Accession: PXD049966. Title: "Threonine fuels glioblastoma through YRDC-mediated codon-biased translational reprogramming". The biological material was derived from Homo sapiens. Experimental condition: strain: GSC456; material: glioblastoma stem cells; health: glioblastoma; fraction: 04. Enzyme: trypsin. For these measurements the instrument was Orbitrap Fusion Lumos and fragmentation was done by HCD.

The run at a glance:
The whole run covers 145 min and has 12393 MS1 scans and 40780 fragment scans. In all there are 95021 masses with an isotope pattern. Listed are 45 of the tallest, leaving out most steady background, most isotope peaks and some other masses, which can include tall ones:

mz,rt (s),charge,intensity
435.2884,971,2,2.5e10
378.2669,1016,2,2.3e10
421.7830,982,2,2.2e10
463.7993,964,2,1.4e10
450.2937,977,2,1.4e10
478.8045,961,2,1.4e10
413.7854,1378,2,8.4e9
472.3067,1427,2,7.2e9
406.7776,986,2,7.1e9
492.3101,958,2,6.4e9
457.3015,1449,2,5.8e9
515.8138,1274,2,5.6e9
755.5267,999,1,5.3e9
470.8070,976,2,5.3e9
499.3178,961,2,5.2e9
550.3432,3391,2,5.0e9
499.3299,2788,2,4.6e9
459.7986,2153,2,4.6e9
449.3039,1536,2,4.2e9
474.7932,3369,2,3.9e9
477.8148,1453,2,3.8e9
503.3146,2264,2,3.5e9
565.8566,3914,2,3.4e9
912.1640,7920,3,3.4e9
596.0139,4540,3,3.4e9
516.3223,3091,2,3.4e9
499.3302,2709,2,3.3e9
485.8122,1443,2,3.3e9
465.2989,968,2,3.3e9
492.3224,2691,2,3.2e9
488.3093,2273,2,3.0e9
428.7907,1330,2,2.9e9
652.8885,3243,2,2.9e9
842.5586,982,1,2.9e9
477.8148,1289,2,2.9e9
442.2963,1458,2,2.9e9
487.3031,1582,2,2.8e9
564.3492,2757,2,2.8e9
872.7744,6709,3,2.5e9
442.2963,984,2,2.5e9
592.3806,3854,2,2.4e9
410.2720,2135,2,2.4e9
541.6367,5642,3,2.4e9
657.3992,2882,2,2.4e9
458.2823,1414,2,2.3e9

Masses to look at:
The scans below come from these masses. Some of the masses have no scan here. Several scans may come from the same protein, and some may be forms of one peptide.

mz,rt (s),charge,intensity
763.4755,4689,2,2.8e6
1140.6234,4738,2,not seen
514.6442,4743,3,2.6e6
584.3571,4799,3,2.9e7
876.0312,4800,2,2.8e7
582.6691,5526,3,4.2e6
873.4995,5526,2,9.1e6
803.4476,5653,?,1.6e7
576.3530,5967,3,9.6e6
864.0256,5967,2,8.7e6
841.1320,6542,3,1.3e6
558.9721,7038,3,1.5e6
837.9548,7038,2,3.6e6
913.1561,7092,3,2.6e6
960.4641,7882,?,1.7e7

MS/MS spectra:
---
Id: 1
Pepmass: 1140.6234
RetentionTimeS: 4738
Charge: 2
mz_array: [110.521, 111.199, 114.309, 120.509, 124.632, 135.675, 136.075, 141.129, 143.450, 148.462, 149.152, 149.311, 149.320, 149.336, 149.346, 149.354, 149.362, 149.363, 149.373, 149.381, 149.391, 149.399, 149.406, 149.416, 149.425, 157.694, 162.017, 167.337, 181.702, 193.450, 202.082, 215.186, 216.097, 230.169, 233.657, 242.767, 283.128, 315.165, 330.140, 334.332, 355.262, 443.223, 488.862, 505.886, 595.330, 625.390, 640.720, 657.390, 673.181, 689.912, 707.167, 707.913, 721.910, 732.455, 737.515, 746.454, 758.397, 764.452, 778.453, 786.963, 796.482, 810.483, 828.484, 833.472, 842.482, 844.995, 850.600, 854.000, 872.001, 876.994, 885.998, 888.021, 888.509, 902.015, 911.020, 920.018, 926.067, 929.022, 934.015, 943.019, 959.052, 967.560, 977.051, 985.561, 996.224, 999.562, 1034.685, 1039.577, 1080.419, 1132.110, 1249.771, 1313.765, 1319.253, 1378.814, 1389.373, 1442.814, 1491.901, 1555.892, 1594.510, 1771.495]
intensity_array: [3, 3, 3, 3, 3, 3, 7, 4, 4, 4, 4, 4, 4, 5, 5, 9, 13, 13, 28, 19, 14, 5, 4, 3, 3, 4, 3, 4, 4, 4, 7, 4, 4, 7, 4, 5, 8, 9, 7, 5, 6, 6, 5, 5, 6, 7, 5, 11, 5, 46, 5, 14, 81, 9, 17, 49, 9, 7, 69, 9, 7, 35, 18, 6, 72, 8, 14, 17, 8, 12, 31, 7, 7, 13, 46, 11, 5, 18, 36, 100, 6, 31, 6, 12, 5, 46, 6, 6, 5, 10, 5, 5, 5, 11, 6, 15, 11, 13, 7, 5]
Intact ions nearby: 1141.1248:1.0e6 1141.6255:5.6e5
Assigned peaks:
y2+	283.128
b1+	737.515
b2+	850.600
b6+	1313.765
b7+	1442.814
b7++	721.910
b8+	1555.892
b8++	778.453
b9++	842.482
b10++	885.998
b11++	943.019
b12++	999.562
b4-CH4SO+	1034.685
b6-CH4SO+	1249.771
b7-CH4SO+	1378.814
b8-CH4SO+	1491.901
b9-H2O++	833.472
b10-H2O++	876.994
b11-H2O++	934.015
precursor-NH3++	1132.110
int SN	202.082
int TN	216.097
int SNI	315.165
int QSN	330.140
int IQSN	443.223
Imm-Y	136.075
Peptide: (tmtpro)-K(tmtpro)LM(ox)TTNEIQSNIYT 99%
From: Proteasome assembly chaperone 1 (PSMG1, O95456)

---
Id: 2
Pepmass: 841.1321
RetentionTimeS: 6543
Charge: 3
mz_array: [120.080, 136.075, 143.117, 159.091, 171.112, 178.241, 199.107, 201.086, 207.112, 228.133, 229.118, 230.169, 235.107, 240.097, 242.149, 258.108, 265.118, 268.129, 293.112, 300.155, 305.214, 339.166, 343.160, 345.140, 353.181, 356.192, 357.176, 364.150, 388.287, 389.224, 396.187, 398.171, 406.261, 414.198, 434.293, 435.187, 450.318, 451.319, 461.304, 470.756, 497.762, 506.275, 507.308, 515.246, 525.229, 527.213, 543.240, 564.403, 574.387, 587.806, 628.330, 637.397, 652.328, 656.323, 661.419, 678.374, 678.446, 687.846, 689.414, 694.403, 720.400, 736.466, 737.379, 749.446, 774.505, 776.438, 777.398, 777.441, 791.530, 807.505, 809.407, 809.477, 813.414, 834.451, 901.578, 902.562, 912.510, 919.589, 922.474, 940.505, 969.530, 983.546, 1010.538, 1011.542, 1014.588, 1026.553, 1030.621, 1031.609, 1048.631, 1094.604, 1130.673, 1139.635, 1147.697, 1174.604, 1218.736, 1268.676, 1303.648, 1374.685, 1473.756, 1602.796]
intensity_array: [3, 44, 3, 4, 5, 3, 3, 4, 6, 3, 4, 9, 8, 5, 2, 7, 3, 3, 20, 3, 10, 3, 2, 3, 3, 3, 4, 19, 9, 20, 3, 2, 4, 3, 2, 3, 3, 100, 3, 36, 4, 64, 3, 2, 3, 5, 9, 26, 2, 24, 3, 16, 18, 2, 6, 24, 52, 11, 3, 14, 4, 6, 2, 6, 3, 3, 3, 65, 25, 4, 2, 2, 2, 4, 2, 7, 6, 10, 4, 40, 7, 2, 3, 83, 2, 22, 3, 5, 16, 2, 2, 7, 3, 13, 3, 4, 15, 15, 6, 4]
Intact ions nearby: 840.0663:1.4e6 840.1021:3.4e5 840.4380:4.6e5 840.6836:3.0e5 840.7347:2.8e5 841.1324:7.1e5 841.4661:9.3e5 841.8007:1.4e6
Assigned peaks:
y1+	451.319
y2+	564.403
y3+	678.446
y4+	791.530
y5+	919.589
y6+	1048.631
y7+	1147.697
y8+	1218.736
b1+	406.261
b2+	507.308
b4+	678.374
b5+	777.441
b6+	940.505
b7+	1011.542
b8+	1174.604
b9+	1303.648
b10+	1374.685
b11+	1473.756
b12+	1602.796
y1-NH3+	434.293
y3-NH3+	661.419
y4-NH3+	774.505
y5-NH3+	902.562
y6-H2O+	1030.621
y6-NH3+	1031.609
y7-NH3+	1130.673
a5+	749.446
a6+	912.510
a7+	983.546
int AV-CO	143.117
int AV	171.112
int EA	201.086
int YA-CO	207.112
int LN	228.133
int VE	229.118
int YA	235.107
int EQ-H2O	240.097
int QL	242.149
int EQ	258.108
int YE-CO	265.118
int YE	293.112
int EAV	300.155
int VEQ-H2O	339.166
int QLN	356.192
int VEQ	357.176
int AYE	364.150
int YAY	398.171
int AYEA	435.187
int YAYE	527.213
Imm-Y	136.075
cleaved tag	305.214
Peptide: (tmtpro)-TTGNVYAYEAVEQLNIK(tmtpro) 99%
From: RING-type E3 ubiquitin-protein ligase PPIL2 (PPIL2, Q13356)

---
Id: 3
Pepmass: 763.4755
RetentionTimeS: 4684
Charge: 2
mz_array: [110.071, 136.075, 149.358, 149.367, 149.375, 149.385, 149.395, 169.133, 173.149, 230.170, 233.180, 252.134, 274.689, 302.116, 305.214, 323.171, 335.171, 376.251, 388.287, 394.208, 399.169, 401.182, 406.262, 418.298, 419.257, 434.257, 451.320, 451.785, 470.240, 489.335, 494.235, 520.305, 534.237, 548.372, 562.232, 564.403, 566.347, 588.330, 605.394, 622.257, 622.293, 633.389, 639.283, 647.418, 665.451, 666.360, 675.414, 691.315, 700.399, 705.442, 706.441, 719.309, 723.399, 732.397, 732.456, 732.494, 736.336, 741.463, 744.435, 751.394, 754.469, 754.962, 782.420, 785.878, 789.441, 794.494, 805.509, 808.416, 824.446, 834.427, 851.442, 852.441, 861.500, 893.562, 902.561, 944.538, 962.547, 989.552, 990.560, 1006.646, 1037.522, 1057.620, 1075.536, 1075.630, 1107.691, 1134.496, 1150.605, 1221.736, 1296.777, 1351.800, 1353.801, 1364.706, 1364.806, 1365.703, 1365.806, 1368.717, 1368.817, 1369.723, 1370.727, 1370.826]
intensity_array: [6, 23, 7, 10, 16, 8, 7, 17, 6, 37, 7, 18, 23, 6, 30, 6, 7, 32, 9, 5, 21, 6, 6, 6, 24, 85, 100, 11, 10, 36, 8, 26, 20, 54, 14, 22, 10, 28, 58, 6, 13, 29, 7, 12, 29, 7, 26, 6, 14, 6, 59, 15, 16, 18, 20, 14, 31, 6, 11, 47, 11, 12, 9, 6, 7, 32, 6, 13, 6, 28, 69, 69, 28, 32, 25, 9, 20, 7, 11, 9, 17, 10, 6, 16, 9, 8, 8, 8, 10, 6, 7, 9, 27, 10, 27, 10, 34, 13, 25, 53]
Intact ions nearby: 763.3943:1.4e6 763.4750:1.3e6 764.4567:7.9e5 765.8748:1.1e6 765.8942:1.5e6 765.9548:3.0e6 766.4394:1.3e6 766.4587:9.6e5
Assigned peaks:
y1+	451.320
y2+	564.403
y3+	665.451
y4+	794.494
y5+	893.562
y6+	1006.646
y7+	1107.691
b1+	419.257
b2+	520.305
b3+	633.389
b4+	732.456
b5+	861.500
b6+	962.547
b7+	1075.630
b6-H2O+	944.538
b7-H2O+	1057.620
a3+	605.394
precursor-H2O++	754.469
precursor-NH3++	754.962
cleaved tag	305.214
Peptide: (tmtpro)-NTIVETLK(tmtpro) 99%
From: Thyroid receptor-interacting protein 11 (TRIP11, Q15643)

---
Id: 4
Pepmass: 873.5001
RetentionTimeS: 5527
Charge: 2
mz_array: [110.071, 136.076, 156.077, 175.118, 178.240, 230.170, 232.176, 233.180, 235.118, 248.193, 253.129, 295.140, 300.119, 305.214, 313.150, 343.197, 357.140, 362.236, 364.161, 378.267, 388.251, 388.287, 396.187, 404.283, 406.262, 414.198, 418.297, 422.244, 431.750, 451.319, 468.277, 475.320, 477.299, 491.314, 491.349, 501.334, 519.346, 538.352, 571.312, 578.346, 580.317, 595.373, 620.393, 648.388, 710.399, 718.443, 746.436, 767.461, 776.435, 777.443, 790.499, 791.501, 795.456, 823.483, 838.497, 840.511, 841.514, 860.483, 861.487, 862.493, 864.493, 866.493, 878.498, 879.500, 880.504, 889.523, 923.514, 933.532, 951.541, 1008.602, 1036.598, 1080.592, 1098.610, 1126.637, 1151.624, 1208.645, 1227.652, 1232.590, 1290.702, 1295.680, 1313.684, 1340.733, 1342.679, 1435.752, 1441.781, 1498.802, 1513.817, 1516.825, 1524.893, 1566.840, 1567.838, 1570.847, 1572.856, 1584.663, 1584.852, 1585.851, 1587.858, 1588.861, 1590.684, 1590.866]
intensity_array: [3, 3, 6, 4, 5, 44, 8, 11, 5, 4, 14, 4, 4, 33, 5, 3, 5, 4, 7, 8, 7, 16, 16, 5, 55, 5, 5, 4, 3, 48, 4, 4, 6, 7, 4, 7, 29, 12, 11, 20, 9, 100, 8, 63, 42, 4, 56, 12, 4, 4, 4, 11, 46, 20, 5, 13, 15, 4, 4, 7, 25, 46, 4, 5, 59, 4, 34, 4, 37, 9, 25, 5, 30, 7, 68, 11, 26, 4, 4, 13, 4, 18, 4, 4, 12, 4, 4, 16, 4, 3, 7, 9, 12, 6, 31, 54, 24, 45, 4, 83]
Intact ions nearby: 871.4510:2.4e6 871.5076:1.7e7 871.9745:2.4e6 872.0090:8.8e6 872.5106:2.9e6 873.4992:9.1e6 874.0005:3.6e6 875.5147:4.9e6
Assigned peaks:
y1+	451.319
y2+	538.352
y3+	595.373
y4+	710.399
y5+	823.483
y6+	880.504
y7+	951.541
y8+	1098.610
y9+	1227.652
y10+	1340.733
b1+	406.262
b2+	519.346
b3+	648.388
b4+	795.456
b5+	866.493
b6+	923.514
b7+	1036.598
b8+	1151.624
b9+	1208.645
b10+	1295.680
y3-NH3+	578.346
y6-H2O+	862.493
y6-H2O++	431.750
y7-H2O+	933.532
y8-H2O+	1080.592
b2-H2O+	501.334
b4-H2O+	777.443
a1+	378.267
a2+	491.349
a3+	620.393
a4+	767.461
a5+	838.497
a7+	1008.602
precursor-H2O++	864.493
cleaved tag	305.214
Peptide: (tmtpro)-TIEFAGLDGSK(tmtpro) 99%
From: Low-density lipoprotein receptor-related protein 4 (LRP4, O75096)

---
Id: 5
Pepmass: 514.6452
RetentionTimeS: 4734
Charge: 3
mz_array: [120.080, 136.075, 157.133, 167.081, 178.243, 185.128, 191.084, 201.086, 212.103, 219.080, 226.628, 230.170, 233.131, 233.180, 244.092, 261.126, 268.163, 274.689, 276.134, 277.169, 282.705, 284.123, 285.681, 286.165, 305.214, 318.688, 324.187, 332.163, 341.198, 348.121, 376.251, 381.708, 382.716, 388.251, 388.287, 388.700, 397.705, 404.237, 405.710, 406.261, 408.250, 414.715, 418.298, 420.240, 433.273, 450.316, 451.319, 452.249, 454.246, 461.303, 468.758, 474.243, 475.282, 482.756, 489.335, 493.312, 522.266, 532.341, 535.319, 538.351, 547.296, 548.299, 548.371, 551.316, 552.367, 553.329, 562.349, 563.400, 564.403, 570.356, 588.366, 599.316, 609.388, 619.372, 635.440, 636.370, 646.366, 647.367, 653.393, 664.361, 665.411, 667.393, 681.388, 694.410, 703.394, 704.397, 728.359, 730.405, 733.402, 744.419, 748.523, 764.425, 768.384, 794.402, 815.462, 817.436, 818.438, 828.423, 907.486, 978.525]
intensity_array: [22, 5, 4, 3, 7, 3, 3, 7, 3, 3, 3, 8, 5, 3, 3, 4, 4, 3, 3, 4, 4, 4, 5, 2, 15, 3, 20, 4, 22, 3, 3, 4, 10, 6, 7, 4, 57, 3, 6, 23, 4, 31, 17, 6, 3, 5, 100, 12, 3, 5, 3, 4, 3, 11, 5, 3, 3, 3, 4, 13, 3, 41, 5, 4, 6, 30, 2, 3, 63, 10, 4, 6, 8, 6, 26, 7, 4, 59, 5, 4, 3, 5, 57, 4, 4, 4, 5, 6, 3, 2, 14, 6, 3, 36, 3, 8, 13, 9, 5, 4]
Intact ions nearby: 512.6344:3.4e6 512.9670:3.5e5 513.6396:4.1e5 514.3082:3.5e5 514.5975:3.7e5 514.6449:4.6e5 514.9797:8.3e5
Assigned peaks:
y1+	451.319
y2+	564.403
y2++	282.705
y3+	635.440
y4+	748.523
b1+	420.240
b2+	548.299
b3+	647.367
b4+	794.402
b5+	907.486
b6+	978.525
y7-NH3++	553.329
b4-CH4SO+	730.405
a3+	619.372
precursor-CH4SO+++	493.312
int M(ox)LA	332.163
cleaved tag	305.214
Peptide: (tmtpro)-DQVM(ox)LALK(tmtpro) 99%
From: Thyroid receptor-interacting protein 11 (TRIP11, Q15643)

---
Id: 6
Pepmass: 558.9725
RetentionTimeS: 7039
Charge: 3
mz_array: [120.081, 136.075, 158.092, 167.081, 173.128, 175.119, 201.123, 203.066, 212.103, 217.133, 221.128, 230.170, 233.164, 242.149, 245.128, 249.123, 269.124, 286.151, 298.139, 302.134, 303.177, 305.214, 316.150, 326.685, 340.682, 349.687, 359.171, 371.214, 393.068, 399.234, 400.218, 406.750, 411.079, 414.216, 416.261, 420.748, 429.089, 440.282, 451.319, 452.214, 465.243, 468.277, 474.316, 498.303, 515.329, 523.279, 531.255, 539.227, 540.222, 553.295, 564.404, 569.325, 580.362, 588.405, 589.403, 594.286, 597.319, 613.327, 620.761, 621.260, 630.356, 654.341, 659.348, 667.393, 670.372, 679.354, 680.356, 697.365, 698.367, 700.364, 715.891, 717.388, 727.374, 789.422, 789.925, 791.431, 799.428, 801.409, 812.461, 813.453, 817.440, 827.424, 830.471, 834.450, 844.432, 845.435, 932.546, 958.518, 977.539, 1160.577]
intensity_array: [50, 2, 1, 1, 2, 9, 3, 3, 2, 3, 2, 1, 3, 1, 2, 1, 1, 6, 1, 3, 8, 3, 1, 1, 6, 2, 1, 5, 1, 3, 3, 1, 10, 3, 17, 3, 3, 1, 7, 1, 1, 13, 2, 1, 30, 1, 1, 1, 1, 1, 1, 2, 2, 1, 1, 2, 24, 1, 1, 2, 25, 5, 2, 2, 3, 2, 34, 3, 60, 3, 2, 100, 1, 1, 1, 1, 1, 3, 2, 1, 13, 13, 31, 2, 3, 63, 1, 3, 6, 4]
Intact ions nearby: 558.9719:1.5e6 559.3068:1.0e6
Assigned peaks:
y1+	175.119
y2+	303.177
y3+	416.261
y4+	515.329
y5+	630.356
y6+	717.388
y7+	830.471
y8+	977.539
b1+	468.277
b2+	597.319
b3+	698.367
b4+	845.435
b5+	958.518
b7+	1160.577
y1-NH3+	158.092
y2-NH3+	286.151
y3-NH3+	399.234
y4-NH3+	498.303
y5-NH3+	613.327
y6-NH3+	700.364
y7-H2O+	812.461
y7-NH3+	813.453
b3-H2O+	680.356
b4-H2O+	827.424
a1+	440.282
a2+	569.325
a3+	670.372
a4+	817.440
precursor-NH3+++	553.295
int IS-CO	173.128
int IS	201.123
int SD	203.066
int TF-CO	221.128
int LQ	242.149
int TF	249.123
int ISD-H2O	298.139
int SDV	302.134
int ISD	316.150
Imm-F	120.081
Imm-Y	136.075
cleaved tag	305.214
Peptide: (tmtpro)-YETFISDVLQR 99%
From: Protein UXT (UXT, Q9UBK9)

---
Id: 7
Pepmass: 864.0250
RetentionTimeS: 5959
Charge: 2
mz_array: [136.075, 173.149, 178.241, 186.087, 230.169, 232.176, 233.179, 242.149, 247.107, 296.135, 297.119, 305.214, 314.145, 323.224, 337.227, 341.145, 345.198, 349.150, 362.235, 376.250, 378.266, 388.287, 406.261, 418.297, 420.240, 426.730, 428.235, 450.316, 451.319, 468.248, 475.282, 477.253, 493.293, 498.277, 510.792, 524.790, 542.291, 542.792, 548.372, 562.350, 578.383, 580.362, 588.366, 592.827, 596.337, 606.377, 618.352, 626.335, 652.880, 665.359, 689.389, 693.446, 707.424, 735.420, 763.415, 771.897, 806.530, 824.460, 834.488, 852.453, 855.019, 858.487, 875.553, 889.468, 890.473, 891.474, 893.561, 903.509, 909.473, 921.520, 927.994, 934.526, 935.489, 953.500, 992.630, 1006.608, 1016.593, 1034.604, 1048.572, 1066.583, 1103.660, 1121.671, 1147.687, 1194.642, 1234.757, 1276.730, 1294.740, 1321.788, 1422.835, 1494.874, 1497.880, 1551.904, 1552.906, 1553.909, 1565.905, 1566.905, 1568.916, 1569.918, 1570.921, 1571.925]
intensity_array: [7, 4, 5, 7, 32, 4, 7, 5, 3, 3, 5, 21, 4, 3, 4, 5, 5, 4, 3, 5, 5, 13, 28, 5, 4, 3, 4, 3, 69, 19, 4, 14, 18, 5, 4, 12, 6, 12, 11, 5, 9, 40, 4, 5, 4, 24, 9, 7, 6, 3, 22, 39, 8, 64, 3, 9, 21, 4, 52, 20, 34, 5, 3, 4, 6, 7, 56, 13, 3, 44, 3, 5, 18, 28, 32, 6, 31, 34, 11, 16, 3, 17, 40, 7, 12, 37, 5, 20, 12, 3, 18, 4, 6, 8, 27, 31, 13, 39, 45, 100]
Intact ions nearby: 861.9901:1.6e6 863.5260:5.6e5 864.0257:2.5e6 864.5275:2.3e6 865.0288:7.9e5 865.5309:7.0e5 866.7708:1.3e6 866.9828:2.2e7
Assigned peaks:
y1+	451.319
y2+	580.362
y3+	693.446
y4+	806.530
y5+	893.561
y6+	992.630
y7+	1121.671
y8+	1234.757
y9+	1321.788
b1+	406.261
b2+	493.293
b3+	606.377
b4+	735.420
b5+	834.488
b6+	921.520
b7+	1034.604
b8+	1147.687
b9+	1276.730
y2-H2O+	562.350
y5-H2O+	875.553
y7-H2O+	1103.660
y9-NH3++	652.880
b2-H2O+	475.282
b3-H2O+	588.366
b6-H2O+	903.509
b7-H2O+	1016.593
a1+	378.266
a3+	578.383
a4+	707.424
a7+	1006.608
precursor-H2O++	855.019
cleaved tag	305.214
Peptide: (tmtpro)-TSLEVSLLEK(tmtpro) 99%
From: Proteasome assembly chaperone 1 (PSMG1, O95456)

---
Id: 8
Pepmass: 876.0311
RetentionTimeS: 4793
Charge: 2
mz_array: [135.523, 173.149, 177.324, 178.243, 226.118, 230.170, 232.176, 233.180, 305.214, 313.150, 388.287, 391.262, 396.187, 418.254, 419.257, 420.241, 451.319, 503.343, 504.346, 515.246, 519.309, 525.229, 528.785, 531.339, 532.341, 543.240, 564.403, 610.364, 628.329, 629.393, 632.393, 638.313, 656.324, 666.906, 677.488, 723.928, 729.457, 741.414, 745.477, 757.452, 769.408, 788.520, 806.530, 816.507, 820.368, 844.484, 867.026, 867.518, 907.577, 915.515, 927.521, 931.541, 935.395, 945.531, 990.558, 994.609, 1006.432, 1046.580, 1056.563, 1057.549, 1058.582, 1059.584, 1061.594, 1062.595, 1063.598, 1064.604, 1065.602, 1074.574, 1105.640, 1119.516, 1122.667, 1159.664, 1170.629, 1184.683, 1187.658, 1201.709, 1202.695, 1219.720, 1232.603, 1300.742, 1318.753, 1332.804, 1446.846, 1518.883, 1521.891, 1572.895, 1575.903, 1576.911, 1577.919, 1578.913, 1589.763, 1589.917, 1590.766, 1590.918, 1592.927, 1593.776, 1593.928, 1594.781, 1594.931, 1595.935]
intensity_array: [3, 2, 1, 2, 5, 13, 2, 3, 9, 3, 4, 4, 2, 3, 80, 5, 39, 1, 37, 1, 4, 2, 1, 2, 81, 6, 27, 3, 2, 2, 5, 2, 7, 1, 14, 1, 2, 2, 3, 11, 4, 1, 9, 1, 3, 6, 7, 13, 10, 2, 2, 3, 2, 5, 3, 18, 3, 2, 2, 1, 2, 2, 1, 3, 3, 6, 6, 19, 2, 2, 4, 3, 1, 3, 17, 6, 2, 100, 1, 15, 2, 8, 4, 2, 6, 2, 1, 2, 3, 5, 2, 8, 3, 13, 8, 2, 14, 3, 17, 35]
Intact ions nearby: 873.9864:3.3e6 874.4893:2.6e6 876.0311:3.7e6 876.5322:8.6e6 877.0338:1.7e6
Assigned peaks:
y1+	451.319
y2+	564.403
y3+	677.488
y4+	806.530
y5+	907.577
y6+	994.609
y7+	1122.667
y8+	1219.720
y8++	610.364
y9+	1332.804
y9++	666.906
b1+	419.257
b2+	532.341
b3+	629.393
b4+	757.452
b5+	844.484
b6+	945.531
b7+	1074.574
b8+	1187.658
b9+	1300.742
y4-H2O+	788.520
y7-NH3+	1105.640
y8-H2O+	1201.709
y8-NH3+	1202.695
b6-H2O+	927.521
b7-H2O+	1056.563
b7-NH3+	1057.549
b8-NH3+	1170.629
a1+	391.262
a2+	504.346
a4+	729.457
a7+	1046.580
a8+	1159.664
precursor-H2O++	867.026
precursor-NH3++	867.518
int PQ	226.118
int PQS	313.150
int PQSTE	543.240
int PQSTEI	656.324
cleaved tag	305.214
Peptide: (tmtpro)-NIPQSTEILK(tmtpro) 99%
From: Proteasome assembly chaperone 1 (PSMG1, O95456)

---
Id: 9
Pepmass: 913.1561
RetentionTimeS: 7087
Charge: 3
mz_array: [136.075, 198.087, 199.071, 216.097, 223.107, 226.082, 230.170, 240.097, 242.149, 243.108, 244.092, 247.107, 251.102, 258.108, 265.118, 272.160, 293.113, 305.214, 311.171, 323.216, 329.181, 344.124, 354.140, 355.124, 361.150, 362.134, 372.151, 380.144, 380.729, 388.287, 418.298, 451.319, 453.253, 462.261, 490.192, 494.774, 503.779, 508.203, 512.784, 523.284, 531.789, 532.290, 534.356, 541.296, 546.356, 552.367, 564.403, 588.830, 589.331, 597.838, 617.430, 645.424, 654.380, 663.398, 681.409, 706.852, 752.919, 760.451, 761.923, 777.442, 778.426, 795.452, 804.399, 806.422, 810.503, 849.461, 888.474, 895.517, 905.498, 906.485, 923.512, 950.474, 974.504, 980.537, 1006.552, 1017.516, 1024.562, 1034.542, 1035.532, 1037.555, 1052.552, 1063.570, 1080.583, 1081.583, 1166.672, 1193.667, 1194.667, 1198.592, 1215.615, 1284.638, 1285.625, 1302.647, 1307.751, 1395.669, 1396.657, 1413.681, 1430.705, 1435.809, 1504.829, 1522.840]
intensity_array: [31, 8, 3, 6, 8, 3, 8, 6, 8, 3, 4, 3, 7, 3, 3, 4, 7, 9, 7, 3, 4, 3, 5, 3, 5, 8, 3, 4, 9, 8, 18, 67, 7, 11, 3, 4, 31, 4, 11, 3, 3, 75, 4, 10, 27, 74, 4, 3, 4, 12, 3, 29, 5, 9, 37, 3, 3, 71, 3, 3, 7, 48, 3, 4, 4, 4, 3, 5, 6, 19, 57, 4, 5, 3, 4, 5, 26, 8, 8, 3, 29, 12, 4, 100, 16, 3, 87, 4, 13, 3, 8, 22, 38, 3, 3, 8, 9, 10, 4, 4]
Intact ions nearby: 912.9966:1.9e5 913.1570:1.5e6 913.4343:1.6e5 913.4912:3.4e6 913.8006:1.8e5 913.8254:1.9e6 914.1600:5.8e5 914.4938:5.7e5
Assigned peaks:
y1+	451.319
y2+	552.367
y3+	681.409
y4+	795.452
y5++	462.261
y6+	1052.552
y7+	1215.615
y8+	1302.647
y9+	1430.705
b1+	418.298
b2+	546.356
b3+	645.424
b4+	760.451
b5+	923.512
b6+	1024.562
b7+	1081.583
b8+	1194.667
b9+	1307.751
b10+	1435.809
b11+	1522.840
y2-H2O+	534.356
y3-H2O+	663.398
y4-H2O+	777.442
y4-NH3+	778.426
y5-H2O++	453.253
y6-H2O+	1034.542
y6-NH3+	1035.532
y7-NH3+	1198.592
y8-H2O+	1284.638
y8-NH3+	1285.625
y9-NH3+	1413.681
y9-H2O++	706.852
b5-H2O+	905.498
b5-NH3+	906.485
b6-H2O+	1006.552
b7-H2O+	1063.570
b11-H2O+	1504.829
a3+	617.430
a5+	895.517
a8+	1166.672
int QS-H2O	198.087
int QS	216.097
int SY-CO	223.107
int NE-H2O	226.082
int EQ-H2O	240.097
int IQ	242.149
int QN	243.108
int NE	244.092
int YT-H2O	247.107
int SY	251.102
int EQ	258.108
int YT	265.118
int TGL	272.160
int YE	293.113
int IQS-H2O	311.171
int IQS	329.181
int EQN-H2O	354.140
int DYT-H2O	362.134
int EQN	372.151
int DYT	380.144
int QSYE	508.203
Imm-Y	136.075
cleaved tag	305.214
Peptide: (tmtpro)-LQVDYTGLIQSYEQNETK(tmtpro) 99%
From: Thyroid receptor-interacting protein 11 (TRIP11, Q15643)

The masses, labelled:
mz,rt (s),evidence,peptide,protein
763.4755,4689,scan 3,(tmtpro)-NTIVETLK(tmtpro),TRIP11
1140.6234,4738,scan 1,(tmtpro)-K(tmtpro)LM(ox)TTNEIQSNIYT,PSMG1
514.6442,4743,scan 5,(tmtpro)-DQVM(ox)LALK(tmtpro),TRIP11
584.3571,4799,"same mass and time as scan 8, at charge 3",(tmtpro)-NIPQSTEILK(tmtpro),PSMG1
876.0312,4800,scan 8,(tmtpro)-NIPQSTEILK(tmtpro),PSMG1
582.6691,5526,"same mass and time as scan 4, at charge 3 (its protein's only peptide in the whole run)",(tmtpro)-TIEFAGLDGSK(tmtpro),LRP4 (rests on one peptide)
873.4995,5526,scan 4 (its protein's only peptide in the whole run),(tmtpro)-TIEFAGLDGSK(tmtpro),LRP4 (rests on one peptide)
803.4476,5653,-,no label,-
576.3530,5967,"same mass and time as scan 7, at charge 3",(tmtpro)-TSLEVSLLEK(tmtpro),PSMG1
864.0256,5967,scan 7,(tmtpro)-TSLEVSLLEK(tmtpro),PSMG1
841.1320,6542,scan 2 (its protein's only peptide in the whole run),(tmtpro)-TTGNVYAYEAVEQLNIK(tmtpro),PPIL2 (rests on one peptide)
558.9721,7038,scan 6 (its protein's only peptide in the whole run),(tmtpro)-YETFISDVLQR,UXT (rests on one peptide)
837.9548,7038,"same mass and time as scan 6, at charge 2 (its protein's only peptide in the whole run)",(tmtpro)-YETFISDVLQR,UXT (rests on one peptide)
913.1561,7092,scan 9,(tmtpro)-LQVDYTGLIQSYEQNETK(tmtpro),TRIP11
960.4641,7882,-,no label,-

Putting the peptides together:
- Scans 1, 7 and 8: 3 peptides of Proteasome assembly chaperone 1 (PSMG1, O95456). These scans cover residues 56-65 and 265-288 of its 288 residues.
- Scans 3, 5 and 9: 3 peptides of Thyroid receptor-interacting protein 11 (TRIP11, Q15643). These scans cover residues 708-715, 1263-1280 and 1547-1554 of its 1979 residues.